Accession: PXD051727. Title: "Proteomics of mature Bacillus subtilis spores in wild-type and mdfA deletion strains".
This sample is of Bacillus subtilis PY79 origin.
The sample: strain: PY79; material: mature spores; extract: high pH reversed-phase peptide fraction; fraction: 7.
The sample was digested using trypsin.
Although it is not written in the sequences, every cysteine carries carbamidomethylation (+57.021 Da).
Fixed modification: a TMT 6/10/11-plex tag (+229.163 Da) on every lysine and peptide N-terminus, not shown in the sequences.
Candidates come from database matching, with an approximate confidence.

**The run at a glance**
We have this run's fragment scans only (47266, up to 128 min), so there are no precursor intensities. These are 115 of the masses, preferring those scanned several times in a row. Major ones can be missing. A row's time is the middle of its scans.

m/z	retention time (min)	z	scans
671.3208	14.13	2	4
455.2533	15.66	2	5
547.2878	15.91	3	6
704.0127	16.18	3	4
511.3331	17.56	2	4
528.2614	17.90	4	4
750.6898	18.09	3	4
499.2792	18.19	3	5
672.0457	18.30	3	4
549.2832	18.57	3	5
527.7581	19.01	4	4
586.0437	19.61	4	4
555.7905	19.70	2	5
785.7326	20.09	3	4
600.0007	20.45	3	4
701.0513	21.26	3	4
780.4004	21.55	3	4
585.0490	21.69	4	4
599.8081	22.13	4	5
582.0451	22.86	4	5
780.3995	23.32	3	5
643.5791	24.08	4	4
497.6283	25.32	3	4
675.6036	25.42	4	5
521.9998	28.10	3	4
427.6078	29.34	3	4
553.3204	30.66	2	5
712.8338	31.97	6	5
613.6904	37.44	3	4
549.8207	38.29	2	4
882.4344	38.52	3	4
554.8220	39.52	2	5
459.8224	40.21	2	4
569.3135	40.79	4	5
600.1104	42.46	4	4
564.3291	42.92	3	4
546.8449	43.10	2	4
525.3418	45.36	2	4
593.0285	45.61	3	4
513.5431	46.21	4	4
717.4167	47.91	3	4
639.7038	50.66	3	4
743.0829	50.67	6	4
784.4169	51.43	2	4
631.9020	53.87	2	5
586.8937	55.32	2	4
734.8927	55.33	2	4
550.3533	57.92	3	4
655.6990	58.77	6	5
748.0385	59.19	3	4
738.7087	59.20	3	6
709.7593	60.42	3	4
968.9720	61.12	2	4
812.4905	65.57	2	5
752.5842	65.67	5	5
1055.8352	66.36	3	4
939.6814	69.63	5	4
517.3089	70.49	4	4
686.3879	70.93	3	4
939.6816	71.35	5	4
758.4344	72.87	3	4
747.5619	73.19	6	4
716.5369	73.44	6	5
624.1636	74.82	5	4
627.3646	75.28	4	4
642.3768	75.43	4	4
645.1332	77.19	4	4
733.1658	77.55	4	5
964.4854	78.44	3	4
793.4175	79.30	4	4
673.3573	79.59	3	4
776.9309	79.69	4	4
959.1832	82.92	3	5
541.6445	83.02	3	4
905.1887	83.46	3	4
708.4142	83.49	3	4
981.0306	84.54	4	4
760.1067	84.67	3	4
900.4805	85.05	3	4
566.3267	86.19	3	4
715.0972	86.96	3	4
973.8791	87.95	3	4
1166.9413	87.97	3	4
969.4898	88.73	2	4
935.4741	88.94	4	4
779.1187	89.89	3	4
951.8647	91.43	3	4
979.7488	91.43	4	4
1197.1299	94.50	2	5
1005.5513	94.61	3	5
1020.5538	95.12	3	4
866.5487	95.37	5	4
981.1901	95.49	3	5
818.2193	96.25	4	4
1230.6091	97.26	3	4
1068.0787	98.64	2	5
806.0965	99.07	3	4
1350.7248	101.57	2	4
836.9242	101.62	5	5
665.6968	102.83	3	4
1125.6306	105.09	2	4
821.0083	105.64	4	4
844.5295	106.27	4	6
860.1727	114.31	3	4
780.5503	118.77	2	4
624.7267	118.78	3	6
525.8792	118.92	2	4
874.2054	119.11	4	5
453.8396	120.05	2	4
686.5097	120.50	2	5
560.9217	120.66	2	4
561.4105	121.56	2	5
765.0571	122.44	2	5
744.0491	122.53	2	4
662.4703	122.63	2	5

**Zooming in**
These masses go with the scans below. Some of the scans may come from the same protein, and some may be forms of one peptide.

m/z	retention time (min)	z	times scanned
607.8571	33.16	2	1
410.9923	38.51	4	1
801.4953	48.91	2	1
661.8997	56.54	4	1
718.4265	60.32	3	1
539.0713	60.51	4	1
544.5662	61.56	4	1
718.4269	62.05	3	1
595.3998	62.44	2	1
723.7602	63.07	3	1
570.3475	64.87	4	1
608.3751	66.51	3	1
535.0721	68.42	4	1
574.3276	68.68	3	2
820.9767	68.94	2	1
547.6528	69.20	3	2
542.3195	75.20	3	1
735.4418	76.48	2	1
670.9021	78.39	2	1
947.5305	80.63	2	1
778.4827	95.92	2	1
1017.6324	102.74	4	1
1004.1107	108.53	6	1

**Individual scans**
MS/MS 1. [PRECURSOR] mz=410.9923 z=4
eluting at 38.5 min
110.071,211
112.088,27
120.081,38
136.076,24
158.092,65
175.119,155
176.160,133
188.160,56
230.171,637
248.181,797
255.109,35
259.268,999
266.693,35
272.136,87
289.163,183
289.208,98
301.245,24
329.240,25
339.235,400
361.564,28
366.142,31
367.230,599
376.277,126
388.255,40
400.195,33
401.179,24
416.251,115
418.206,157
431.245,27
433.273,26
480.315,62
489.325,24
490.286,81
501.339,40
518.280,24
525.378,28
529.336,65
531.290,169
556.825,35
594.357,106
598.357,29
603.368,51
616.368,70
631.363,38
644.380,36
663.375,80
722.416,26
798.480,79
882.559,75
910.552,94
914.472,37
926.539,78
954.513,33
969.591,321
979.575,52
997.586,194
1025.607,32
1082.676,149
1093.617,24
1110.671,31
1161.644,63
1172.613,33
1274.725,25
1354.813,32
Proposed peptide: WISVQHEKR
P(correct): 90%
Explained peaks:
y1+: 175.119
y2++: 266.693
y4+: 798.480
y5+: 926.539
y6+: 1025.607
y7++: 556.825
b1+: 416.251
b2+: 529.336
b3+: 616.368
y1-NH3+: 158.092
b3-H2O+: 598.357
a1+: 388.255
a2+: 501.339
imm H: 110.071
imm R-NH3: 112.088
whole tag: 230.171

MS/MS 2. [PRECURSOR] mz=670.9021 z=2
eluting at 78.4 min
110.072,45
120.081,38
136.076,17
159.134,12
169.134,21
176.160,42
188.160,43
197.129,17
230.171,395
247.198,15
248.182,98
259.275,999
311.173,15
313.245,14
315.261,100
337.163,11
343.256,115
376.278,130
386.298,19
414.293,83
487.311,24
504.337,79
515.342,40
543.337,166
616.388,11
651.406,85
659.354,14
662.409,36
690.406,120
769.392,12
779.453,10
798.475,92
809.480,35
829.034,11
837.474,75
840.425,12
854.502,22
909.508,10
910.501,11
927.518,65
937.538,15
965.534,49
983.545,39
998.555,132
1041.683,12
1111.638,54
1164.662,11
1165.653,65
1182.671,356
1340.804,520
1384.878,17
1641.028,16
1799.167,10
Proposed peptide: LAEFFQK
P(correct): 99%
Explained peaks:
y1+: 376.278
y2+: 504.337
y3+: 651.406
y4+: 798.475
y5+: 927.518
y6+: 998.555
b1+: 343.256
b2+: 414.293
b3+: 543.337
b4+: 690.406
b5+: 837.474
b6+: 965.534
y2-NH3+: 487.311
y5-H2O+: 909.508
a1+: 315.261
a2+: 386.298
a3+: 515.342
a4+: 662.409
a5+: 809.480
a6+: 937.538
p+: 1340.804
imm F: 120.081
whole tag: 230.171

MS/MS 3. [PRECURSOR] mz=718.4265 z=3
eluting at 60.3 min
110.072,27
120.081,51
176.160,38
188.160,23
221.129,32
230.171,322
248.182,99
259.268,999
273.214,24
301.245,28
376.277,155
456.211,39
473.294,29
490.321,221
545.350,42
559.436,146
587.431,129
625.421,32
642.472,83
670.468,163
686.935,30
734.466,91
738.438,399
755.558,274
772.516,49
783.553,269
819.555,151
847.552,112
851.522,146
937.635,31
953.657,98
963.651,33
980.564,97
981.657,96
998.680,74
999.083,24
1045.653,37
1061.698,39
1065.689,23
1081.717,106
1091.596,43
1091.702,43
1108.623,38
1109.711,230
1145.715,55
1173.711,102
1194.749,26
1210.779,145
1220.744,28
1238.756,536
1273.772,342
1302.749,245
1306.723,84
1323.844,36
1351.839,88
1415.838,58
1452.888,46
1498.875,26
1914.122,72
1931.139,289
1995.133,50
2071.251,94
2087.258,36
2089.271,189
Proposed peptide: KM(ox)LPTQEITFNK
P(correct): 99%
Explained peaks:
y1+: 376.277
y2+: 490.321
y4+: 738.438
y5+: 851.522
y6+: 980.564
y7+: 1108.623
y9+: 1306.723
b1+: 587.431
b2+: 734.466
b3+: 847.552
b5+: 1045.653
b6+: 1173.711
b7+: 1302.749
b8+: 1415.838
y2-NH3+: 473.294
y7-NH3+: 1091.596
b2-CH4SO+: 670.468
b3-CH4SO+: 783.553
b5-CH4SO+: 981.657
b6-CH4SO+: 1109.711
b7-CH4SO+: 1238.756
b8-CH4SO+: 1351.839
b9-CH4SO+: 1452.888
b9-H2O+: 1498.875
a1+: 559.436
a3+: 819.555
a6+: 1145.715
int PTQE: 456.211
imm F: 120.081
whole tag: 230.171

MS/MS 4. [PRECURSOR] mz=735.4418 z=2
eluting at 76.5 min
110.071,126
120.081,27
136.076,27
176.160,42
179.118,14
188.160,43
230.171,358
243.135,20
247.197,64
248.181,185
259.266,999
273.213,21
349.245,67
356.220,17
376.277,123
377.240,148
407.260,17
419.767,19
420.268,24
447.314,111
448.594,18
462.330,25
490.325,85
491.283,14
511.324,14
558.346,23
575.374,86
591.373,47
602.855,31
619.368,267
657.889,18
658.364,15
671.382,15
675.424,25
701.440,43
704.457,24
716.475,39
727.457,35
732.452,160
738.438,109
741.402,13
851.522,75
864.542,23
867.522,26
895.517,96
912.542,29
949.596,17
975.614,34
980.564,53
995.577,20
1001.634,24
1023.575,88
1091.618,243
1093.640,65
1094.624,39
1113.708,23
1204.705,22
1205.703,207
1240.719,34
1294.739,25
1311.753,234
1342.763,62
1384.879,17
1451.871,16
Proposed peptide: FLELYQAK
P(correct): 99%
Explained peaks:
y1+: 376.277
y2+: 447.314
y3+: 575.374
y4+: 738.438
y5+: 851.522
y6+: 980.564
y7+: 1093.640
b1+: 377.240
b2+: 490.325
b3+: 619.368
b4+: 732.452
b5+: 895.517
b6+: 1023.575
y3-NH3+: 558.346
a1+: 349.245
a2+: 462.330
a3+: 591.373
a4+: 704.457
a5+: 867.522
a6+: 995.577
int LEL: 356.220
imm F: 120.081
imm Y: 136.076
whole tag: 230.171

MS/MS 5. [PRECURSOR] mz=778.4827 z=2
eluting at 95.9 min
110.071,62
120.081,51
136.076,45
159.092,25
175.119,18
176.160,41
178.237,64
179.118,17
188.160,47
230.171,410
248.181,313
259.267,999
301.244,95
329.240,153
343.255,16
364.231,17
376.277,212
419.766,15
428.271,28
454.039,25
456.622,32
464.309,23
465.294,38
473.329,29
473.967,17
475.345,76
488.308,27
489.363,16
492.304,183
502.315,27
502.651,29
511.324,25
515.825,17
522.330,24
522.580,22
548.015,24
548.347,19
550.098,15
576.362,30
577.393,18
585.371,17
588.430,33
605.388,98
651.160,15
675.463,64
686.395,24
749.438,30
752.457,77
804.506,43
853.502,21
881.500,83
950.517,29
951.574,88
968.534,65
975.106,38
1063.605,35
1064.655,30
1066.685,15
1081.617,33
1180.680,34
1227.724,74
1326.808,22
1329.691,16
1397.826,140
Proposed peptide: VYLFESLVK
P(correct): 99%
Explained peaks:
y1+: 376.277
y2+: 475.345
y3+: 588.430
y4+: 675.463
y5+: 804.506
y6+: 951.574
y7+: 1064.655
y8+: 1227.724
b1+: 329.240
b2+: 492.304
b3+: 605.388
b4+: 752.457
b5+: 881.500
b6+: 968.534
b7+: 1081.617
b8+: 1180.680
b6-H2O+: 950.517
b7-H2O+: 1063.605
a1+: 301.244
a2+: 464.309
a3+: 577.393
a5+: 853.502
imm F: 120.081
imm Y: 136.076
whole tag: 230.171

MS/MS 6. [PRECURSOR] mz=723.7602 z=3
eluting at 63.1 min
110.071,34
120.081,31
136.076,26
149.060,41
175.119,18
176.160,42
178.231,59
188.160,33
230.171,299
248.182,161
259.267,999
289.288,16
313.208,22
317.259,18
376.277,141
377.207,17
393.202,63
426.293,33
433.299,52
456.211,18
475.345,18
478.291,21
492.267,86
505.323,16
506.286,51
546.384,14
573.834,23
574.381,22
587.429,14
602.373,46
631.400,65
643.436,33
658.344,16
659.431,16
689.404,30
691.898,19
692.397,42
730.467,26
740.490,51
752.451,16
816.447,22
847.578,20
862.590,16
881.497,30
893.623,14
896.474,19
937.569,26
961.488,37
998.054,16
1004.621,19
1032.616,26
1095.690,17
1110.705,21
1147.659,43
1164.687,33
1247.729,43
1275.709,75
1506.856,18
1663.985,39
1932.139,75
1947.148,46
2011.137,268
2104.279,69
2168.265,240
Proposed peptide: M(diox)LPTQEITFNKK
P(correct): 40%
Explained peaks:
y1+: 376.277
y3+: 847.578
y5+: 1095.690
y10+: 1663.985
b1+: 393.202
b2+: 506.286
b6+: 961.488
a2+: 478.291
imm F: 120.081
whole tag: 230.171

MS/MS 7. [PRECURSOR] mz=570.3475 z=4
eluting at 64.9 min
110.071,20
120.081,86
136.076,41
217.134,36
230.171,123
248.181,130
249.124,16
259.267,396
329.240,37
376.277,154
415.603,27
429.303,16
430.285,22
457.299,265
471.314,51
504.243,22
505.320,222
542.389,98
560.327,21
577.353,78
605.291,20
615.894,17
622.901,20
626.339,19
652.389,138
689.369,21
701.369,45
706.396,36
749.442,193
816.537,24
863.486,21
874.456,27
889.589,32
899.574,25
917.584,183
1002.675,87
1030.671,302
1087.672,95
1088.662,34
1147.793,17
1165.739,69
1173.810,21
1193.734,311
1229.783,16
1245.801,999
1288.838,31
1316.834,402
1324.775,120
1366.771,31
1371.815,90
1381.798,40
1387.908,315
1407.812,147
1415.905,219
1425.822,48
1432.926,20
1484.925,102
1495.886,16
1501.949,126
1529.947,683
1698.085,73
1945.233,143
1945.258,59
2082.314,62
Proposed peptide: KKWDAVNPFEK
P(correct): 99%
Explained peaks:
y1+: 376.277
y2+: 505.320
y3+: 652.389
y4+: 749.442
y5+: 863.486
b4+: 1245.801
b5+: 1316.834
b6+: 1415.905
b7+: 1529.947
a5+: 1288.838
a6+: 1387.908
a7+: 1501.949
imm F: 120.081
whole tag: 230.171
Likely also present: GKTATIYMTFENSK, charge 4, m/z 570.32; its peaks: y3+ 577.353, y4+ 706.396, b4+ 816.537, b5+ 917.584, b6+ 1030.671, b7+ 1193.734, b8+ 1324.775, b9+ 1425.822

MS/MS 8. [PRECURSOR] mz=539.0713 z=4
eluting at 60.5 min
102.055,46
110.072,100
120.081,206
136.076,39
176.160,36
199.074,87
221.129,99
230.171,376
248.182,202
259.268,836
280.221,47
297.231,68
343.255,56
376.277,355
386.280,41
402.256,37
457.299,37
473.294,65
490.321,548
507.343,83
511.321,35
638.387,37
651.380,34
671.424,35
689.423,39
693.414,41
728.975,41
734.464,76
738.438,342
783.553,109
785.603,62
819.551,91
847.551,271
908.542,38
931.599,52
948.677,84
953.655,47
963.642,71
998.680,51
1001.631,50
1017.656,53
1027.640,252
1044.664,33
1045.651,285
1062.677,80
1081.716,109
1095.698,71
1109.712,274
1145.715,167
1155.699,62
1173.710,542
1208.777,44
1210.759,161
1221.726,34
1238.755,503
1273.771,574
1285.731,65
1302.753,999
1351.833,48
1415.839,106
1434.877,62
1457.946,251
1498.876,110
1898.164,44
The same neutral mass as scan 3, at another charge and at about the same time. Recurring here: that scan's b3+, b5+, b6+, b7+, b8+, y1+, y2+ and y4+.
Proposed peptide: KM(ox)LPTQEITFNK
P(correct): 99%
Explained peaks:
y1+: 376.277
y2+: 490.321
y4+: 738.438
b2+: 734.464
b3+: 847.551
b5+: 1045.651
b6+: 1173.710
b7+: 1302.753
b8+: 1415.839
y2-NH3+: 473.294
b3-CH4SO+: 783.553
b5-H2O+: 1027.640
b6-CH4SO+: 1109.712
b6-H2O+: 1155.699
b7-CH4SO+: 1238.755
b7-NH3+: 1285.731
b8-CH4SO+: 1351.833
b9-H2O+: 1498.876
a3+: 819.551
a5+: 1017.656
a6+: 1145.715
imm E: 102.055
imm F: 120.081
whole tag: 230.171

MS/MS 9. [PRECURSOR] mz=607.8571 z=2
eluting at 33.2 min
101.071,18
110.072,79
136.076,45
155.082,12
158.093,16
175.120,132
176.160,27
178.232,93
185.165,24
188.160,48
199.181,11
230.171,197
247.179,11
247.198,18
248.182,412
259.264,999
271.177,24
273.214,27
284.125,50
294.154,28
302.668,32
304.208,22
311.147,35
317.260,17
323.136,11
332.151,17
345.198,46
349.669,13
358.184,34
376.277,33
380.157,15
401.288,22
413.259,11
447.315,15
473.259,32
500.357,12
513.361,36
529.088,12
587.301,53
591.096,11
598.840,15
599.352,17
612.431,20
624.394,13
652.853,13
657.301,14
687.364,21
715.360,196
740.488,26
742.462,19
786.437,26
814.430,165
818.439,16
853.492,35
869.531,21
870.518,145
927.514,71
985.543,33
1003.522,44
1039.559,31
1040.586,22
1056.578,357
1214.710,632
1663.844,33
Proposed peptide: DQNQVILR
P(correct): 99%
Explained peaks:
y1+: 175.120
y3+: 401.288
y4+: 500.357
y6+: 742.462
y7+: 870.518
b1+: 345.198
b2+: 473.259
b3+: 587.301
b4+: 715.360
b5+: 814.430
b6+: 927.514
y1-NH3+: 158.093
y2-NH3+: 271.177
y7-NH3+: 853.492
a4+: 687.364
a5+: 786.437
p-NH3++: 599.352
p+: 1214.710
imm Q: 101.071
whole tag: 230.171

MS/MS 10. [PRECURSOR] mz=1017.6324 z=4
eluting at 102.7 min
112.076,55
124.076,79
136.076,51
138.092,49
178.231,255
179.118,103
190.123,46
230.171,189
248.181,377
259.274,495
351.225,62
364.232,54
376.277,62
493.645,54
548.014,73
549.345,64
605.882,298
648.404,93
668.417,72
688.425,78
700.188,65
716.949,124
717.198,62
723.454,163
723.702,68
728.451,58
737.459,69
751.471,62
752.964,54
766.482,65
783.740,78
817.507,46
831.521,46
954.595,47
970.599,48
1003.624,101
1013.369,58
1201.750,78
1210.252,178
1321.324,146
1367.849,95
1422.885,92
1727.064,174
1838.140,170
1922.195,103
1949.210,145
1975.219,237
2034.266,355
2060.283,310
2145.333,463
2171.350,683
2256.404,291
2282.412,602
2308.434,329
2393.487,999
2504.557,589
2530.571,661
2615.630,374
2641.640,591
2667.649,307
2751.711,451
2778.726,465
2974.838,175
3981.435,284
Proposed peptide: no reliable match

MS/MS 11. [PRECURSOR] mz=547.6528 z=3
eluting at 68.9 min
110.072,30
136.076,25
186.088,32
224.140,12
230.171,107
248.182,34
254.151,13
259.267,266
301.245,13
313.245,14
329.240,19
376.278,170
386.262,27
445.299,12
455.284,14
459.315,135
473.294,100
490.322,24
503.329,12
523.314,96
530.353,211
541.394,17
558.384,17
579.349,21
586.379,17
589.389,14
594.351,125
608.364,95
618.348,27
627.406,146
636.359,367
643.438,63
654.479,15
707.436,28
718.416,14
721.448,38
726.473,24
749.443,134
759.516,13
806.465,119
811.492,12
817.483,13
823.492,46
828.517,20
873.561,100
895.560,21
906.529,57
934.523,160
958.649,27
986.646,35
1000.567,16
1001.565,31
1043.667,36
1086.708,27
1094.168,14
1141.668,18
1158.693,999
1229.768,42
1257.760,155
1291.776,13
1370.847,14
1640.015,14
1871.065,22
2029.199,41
Proposed peptide: VGSYIGQLAM(ox)K
P(correct): 99%
Explained peaks:
y1+: 376.278
y2+: 523.314
y3+: 594.351
y4+: 707.436
b1+: 329.240
b2+: 386.262
b3+: 473.294
b4+: 636.359
b5+: 749.443
b6+: 806.465
b7+: 934.523
y2-CH4SO+: 459.315
y3-CH4SO+: 530.353
y4-CH4SO+: 643.438
y6-CH4SO+: 828.517
b3-H2O+: 455.284
b4-H2O+: 618.348
a1+: 301.245
a3+: 445.299
a4+: 608.364
a5+: 721.448
a7+: 906.529
imm Y: 136.076
whole tag: 230.171

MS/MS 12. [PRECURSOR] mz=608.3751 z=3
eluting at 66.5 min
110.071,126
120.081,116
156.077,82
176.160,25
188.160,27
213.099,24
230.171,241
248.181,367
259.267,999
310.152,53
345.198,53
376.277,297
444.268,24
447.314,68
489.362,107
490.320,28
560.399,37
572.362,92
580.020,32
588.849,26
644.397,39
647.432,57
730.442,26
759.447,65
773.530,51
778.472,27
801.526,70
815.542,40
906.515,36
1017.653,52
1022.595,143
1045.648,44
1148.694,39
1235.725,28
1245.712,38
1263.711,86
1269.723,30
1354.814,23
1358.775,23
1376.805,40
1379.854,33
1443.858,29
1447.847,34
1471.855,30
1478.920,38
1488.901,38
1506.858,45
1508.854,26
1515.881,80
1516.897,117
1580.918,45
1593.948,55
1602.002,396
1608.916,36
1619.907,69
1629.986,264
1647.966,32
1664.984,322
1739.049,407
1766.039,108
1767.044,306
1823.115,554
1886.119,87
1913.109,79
Proposed peptide: DVKPFMSIAK
P(correct): 99%
Explained peaks:
y1+: 376.277
y2+: 447.314
y3+: 560.399
y4+: 647.432
y5+: 778.472
y7+: 1022.595
y8+: 1379.854
y9+: 1478.920
b1+: 345.198
b2+: 444.268
b3+: 801.526
b5+: 1045.648
b6++: 588.849
b7+: 1263.711
b8+: 1376.805
b9+: 1447.847
b7-H2O+: 1245.712
a3+: 773.530
a5+: 1017.653
a7+: 1235.725
p+: 1823.115
imm F: 120.081
whole tag: 230.171

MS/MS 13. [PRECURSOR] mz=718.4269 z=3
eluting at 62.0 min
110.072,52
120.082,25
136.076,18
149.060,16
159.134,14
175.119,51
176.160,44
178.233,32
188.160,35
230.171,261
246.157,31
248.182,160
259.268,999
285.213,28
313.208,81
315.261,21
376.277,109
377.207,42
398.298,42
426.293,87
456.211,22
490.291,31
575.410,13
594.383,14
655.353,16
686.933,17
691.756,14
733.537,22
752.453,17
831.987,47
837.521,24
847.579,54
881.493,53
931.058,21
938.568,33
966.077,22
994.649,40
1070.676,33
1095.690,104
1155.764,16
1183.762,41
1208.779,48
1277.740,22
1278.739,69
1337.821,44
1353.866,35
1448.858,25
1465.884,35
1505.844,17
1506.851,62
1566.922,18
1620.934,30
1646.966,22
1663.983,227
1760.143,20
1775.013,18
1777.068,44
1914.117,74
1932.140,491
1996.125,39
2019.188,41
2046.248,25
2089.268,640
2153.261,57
Proposed peptide: M(ox)LPTQEITFNKK
P(correct): 99%
Explained peaks:
y1+: 376.277
y2+: 733.537
y3+: 847.579
y4+: 994.649
y5+: 1095.690
y6+: 1208.779
y7+: 1337.821
y8+: 1465.884
y9+: 1566.922
y10+: 1663.983
y11+: 1777.068
b1+: 377.207
b2+: 490.291
y8-NH3+: 1448.858
y10-NH3+: 1646.966
b2-CH4SO+: 426.293
b5-CH4SO+: 752.453
b6-CH4SO+: 881.493
p+: 2153.261
imm F: 120.082
whole tag: 230.171

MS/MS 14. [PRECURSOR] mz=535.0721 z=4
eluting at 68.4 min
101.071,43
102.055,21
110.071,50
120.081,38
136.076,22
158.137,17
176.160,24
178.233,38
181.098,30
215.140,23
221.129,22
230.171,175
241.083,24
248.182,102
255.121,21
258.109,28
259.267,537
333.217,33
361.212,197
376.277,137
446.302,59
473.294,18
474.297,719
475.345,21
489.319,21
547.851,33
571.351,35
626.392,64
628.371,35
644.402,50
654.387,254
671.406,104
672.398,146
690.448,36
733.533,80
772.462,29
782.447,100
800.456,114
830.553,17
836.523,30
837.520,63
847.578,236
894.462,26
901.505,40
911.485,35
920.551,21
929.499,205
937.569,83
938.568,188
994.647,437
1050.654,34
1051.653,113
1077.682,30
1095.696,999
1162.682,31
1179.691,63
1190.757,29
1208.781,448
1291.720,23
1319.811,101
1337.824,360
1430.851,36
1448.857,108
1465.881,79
Relative to scan 13, this peptide measures about 16.00 Da lighter. Shared peaks include scan 13's y1+, y2+, y3+, y4+, y5+, y6+, y7+ and y8+. Shifted by that mass: scan 13's b1+ to 361.212, b2+ to 474.297.
Proposed peptide: MLPTQEITFNKK
P(correct): 99%
Explained peaks:
y1+: 376.277
y2+: 733.533
y3+: 847.578
y4+: 994.647
y5+: 1095.696
y6+: 1208.781
y7+: 1337.824
y8+: 1465.881
b1+: 361.212
b2+: 474.297
b3+: 571.351
b4+: 672.398
b5+: 800.456
b6+: 929.499
y3-NH3+: 830.553
y4-NH3++: 489.319
y5-H2O+: 1077.682
y7-H2O+: 1319.811
y8-NH3+: 1448.857
b4-H2O+: 654.387
b5-H2O+: 782.447
b6-H2O+: 911.485
a1+: 333.217
a2+: 446.302
a4+: 644.402
a5+: 772.462
a6+: 901.505
int IT: 215.140
int QE: 258.109
imm Q: 101.071
imm E: 102.055
imm F: 120.081
whole tag: 230.171

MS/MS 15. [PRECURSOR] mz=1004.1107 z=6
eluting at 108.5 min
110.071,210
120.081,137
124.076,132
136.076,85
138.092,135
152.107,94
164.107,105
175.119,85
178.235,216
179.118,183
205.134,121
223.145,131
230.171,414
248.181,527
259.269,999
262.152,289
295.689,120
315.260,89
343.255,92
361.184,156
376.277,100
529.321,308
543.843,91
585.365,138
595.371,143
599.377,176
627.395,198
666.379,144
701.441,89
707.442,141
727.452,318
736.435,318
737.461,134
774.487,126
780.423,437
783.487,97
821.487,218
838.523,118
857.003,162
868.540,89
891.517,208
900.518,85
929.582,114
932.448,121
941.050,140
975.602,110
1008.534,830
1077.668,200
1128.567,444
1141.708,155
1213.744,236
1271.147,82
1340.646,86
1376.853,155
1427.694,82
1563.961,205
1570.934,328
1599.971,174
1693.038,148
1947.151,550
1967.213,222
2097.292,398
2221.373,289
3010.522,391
Proposed peptide: no reliable match

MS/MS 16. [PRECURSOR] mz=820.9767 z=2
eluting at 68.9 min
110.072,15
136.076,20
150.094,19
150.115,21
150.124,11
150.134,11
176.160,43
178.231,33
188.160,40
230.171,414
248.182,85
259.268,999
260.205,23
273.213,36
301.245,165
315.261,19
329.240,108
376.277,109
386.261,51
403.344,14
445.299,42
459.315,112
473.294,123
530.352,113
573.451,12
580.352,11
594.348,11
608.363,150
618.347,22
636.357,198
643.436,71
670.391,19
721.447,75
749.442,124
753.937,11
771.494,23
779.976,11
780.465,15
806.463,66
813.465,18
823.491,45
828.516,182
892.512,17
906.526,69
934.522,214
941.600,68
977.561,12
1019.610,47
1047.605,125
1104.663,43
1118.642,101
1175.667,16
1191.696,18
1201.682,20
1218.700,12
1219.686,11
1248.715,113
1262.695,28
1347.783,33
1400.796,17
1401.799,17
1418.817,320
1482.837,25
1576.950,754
Same neutral mass as scan 11, in a different charge state and at about the same time. Recurring here: that scan's b2+, b3+, b4+, b5+, b6+, b7+, y1+ and y3+.
Proposed peptide: VGSYIGQLAM(ox)K
P(correct): 99%
Explained peaks:
y1+: 376.277
y3+: 594.348
y6+: 892.512
b1+: 329.240
b2+: 386.261
b3+: 473.294
b4+: 636.357
b5+: 749.442
b6+: 806.463
b7+: 934.522
b8+: 1047.605
b9+: 1118.642
y2-CH4SO+: 459.315
y3-CH4SO+: 530.352
y4-CH4SO+: 643.436
y5-CH4SO+: 771.494
y6-CH4SO+: 828.516
y7-CH4SO+: 941.600
y8-CH4SO+: 1104.663
y9-CH4SO+: 1191.696
y10-CH4SO+: 1248.715
b4-H2O+: 618.347
b10-CH4SO+: 1201.682
a1+: 301.245
a3+: 445.299
a4+: 608.363
a5+: 721.447
a7+: 906.526
a8+: 1019.610
imm Y: 136.076
whole tag: 230.171

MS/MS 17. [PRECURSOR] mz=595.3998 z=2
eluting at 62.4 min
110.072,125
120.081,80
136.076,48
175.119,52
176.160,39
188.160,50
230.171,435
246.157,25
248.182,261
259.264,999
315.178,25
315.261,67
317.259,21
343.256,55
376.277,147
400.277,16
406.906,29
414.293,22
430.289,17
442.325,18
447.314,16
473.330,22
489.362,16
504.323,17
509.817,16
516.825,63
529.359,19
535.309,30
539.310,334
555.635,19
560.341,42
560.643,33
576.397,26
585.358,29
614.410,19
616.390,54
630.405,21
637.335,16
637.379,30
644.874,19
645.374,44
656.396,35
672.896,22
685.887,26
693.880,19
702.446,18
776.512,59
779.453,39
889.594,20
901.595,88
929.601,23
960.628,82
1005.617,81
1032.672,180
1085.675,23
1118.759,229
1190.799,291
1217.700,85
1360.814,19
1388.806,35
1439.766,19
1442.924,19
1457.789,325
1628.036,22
Proposed peptide: AVTISIK
P(correct): 90%
Explained peaks:
y1+: 376.277
y2+: 489.362
y3+: 576.397
y6+: 889.594
b2+: 400.277
b4+: 614.410
a3+: 473.330
whole tag: 230.171

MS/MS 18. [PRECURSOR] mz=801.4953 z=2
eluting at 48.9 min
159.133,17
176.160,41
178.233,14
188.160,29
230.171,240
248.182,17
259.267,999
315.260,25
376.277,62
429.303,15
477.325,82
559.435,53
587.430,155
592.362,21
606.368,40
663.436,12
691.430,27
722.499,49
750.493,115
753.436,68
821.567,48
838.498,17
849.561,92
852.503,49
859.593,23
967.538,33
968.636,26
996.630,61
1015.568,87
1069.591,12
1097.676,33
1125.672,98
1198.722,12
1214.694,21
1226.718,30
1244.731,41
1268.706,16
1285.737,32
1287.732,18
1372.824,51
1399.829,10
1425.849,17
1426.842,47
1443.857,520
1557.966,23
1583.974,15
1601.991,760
Proposed peptide: KYVFETK
P(correct): 99%
Explained peaks:
y1+: 376.277
y2+: 477.325
y3+: 606.368
y4+: 753.436
y5+: 852.503
y6+: 1015.568
b1+: 587.430
b2+: 750.493
b3+: 849.561
b4+: 996.630
b5+: 1125.672
b6+: 1226.718
a1+: 559.435
a2+: 722.499
a3+: 821.567
a4+: 968.636
a5+: 1097.676
a6+: 1198.722
p+: 1601.991
whole tag: 230.171

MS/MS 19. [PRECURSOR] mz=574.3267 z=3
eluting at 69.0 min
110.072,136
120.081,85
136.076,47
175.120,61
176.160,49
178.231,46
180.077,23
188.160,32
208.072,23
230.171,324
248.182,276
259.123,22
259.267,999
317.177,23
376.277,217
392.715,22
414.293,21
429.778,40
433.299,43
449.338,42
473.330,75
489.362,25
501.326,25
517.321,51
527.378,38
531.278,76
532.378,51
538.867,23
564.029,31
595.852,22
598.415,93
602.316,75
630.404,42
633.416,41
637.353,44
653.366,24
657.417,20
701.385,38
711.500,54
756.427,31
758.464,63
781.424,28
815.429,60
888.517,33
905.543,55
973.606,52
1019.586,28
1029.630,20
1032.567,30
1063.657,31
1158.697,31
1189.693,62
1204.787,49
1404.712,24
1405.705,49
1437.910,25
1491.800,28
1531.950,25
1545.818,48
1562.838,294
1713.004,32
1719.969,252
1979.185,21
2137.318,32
Proposed peptide: WDAVNPFEKR via the M+1 peak
P(correct): 85%
Explained peaks:
y1+: 175.120
y2+: 532.378
y5+: 905.543
y6+: 1019.586
y8+: 1189.693
b2+: 531.278
b3+: 602.316
b4+: 701.385
b5+: 815.429
y5-NH3+: 888.517
p+: 1719.969
imm F: 120.081
whole tag: 230.171

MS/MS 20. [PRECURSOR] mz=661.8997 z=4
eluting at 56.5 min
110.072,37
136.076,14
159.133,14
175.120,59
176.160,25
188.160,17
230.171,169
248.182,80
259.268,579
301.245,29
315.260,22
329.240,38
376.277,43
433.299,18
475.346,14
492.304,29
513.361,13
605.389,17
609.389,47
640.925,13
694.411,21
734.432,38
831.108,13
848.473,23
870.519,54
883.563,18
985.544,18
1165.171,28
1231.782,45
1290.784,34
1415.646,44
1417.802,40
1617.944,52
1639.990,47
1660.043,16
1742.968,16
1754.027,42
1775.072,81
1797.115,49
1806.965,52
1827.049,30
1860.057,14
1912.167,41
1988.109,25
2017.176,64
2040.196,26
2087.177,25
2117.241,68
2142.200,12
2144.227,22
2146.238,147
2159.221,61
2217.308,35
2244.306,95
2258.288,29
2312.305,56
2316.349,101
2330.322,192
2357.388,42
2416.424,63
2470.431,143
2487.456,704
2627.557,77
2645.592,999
Relative to scan 9, the neutral mass is about 1429.87 Da heavier. The peaks in common include that scan's y1+ and y7+. Shifted by that mass: that scan's b1+ to 1775.072 (b9+ here), b3+ to 2017.176 (b11+ here), b5+ to 2244.306 (b13+ here), b6+ to 2357.388 (b14+ here).
Proposed peptide: VYLENPKKDQNQVILR
P(correct): 99%
Explained peaks:
y1+: 175.120
y7+: 870.519
y8+: 985.544
y11+: 1797.115
y13+: 2040.196
y15+: 2316.349
b1+: 329.240
b2+: 492.304
b3+: 605.389
b4+: 734.432
b5+: 848.473
b8+: 1660.043
b9+: 1775.072
b11+: 2017.176
b13+: 2244.306
b14+: 2357.388
a1+: 301.245
imm Y: 136.076
whole tag: 230.171

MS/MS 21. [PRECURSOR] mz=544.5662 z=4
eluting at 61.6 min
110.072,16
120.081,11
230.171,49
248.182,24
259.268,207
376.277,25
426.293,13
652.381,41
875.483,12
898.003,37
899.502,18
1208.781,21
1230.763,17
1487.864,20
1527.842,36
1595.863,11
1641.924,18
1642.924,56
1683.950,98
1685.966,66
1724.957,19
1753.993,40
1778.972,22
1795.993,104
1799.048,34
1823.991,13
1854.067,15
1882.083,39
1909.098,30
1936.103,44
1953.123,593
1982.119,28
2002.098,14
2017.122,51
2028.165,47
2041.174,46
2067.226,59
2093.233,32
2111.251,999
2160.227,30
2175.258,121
Proposed peptide: M(ox)LPTQEITFNKK with a sodium ion in place of a proton (+21.982 Da); the site is not settled
P(correct): 40%
Explained peaks:
y1+: 376.277
y6+: 1208.781
y8+: 1487.864
y10+: 1685.966
y11+: 1799.048
b2-CH4SO+: 426.293
p+: 2175.258
imm F: 120.081
whole tag: 230.171

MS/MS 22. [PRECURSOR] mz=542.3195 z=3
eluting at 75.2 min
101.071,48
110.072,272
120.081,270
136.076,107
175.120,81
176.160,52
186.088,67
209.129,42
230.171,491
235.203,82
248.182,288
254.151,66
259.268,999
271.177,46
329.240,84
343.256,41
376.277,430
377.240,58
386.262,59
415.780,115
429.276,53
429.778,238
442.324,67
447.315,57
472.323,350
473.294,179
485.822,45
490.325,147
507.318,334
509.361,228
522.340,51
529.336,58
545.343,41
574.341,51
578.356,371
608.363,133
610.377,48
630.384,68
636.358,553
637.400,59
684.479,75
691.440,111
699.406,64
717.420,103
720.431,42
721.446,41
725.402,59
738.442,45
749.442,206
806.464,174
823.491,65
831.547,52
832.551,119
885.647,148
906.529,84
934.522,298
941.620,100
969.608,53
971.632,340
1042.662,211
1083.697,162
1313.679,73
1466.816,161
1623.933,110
Against scan 11, this peptide measures about 16.00 Da lighter. The peaks in common include scan 11's b1+, b2+, b3+, b4+, b5+, b6+, b7+ and y1+. Moved by the same mass: that scan's y2+ to 507.318, y3+ to 578.356, y4+ to 691.440.
Proposed peptide: VGSYIGQLAMK
P(correct): 99%
Explained peaks:
y1+: 376.277
y2+: 507.318
y3+: 578.356
y4+: 691.440
b1+: 329.240
b2+: 386.262
b3+: 473.294
b4+: 636.358
b5+: 749.442
b6+: 806.464
b7+: 934.522
a4+: 608.363
a5+: 721.446
a7+: 906.529
imm Q: 101.071
imm Y: 136.076
whole tag: 230.171

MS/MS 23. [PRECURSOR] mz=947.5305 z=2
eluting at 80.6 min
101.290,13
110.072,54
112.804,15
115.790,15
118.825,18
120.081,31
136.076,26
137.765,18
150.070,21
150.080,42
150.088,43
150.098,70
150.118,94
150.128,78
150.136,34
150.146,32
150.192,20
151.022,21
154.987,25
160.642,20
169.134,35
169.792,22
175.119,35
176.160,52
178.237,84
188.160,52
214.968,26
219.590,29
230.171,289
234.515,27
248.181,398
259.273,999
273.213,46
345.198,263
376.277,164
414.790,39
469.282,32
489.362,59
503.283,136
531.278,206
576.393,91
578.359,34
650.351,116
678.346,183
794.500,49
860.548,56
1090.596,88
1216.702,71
Proposed peptide: DWFPATSGNLSIK
P(correct): 85%
Explained peaks:
y1+: 376.277
y2+: 489.362
y3+: 576.393
y6+: 860.548
b1+: 345.198
b2+: 531.278
b3+: 678.346
a2+: 503.283
a3+: 650.351
imm F: 120.081
whole tag: 230.171

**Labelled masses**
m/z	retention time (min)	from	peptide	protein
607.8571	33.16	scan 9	DQNQVILR	ydcC
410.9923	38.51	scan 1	WISVQHEKR	yfmT
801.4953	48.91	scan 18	KYVFETK	ydcC
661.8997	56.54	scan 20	VYLENPKKDQNQVILR	ydcC
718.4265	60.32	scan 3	KM(ox)LPTQEITFNK	ydcC
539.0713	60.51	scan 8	KM(ox)LPTQEITFNK	ydcC
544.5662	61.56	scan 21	M(ox)LPTQEITFNKK with a sodium ion in place of a proton (+21.982 Da); the site is not settled (only a guess)	ydcC, if the peptide is right
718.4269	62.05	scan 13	M(ox)LPTQEITFNKK	ydcC
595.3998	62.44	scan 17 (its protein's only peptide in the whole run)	AVTISIK	ssuB (rests on one peptide)
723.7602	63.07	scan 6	M(diox)LPTQEITFNKK (only a guess)	ydcC, if the peptide is right
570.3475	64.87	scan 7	KKWDAVNPFEK	yfmT
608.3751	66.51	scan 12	DVKPFMSIAK	yfmT
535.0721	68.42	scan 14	MLPTQEITFNKK	ydcC
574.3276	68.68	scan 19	WDAVNPFEKR via the M+1 peak	yfmT
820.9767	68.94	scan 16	VGSYIGQLAM(ox)K	yfmT
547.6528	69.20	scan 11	VGSYIGQLAM(ox)K	yfmT
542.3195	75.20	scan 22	VGSYIGQLAMK	yfmT
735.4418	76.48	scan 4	FLELYQAK	yfmT
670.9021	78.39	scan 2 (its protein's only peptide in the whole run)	LAEFFQK	metC (rests on one peptide)
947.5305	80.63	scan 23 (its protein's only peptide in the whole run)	DWFPATSGNLSIK	mtnB (rests on one peptide)
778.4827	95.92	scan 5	VYLFESLVK	ydcC
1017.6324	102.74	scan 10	unknown	-
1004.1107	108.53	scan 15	unknown	-

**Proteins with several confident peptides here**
- Scans 1, 4, 7, 11, 12, 16, 19 and 22: 6 peptides of Benzaldehyde dehydrogenase YfmT (yfmT, O06478). These scans cover residues 59-70, 235-245, 303-310, 370-379 and 473-481 of its 485 residues.
- Scans 3, 5, 8, 9, 13, 14, 18 and 20: 6 peptides of Sporulation protein YdcC (ydcC, P96619). These scans cover residues 77-92, 121-129, 145-151 and 158-170 of its 338 residues. Scans 6 and 21 may belong here too.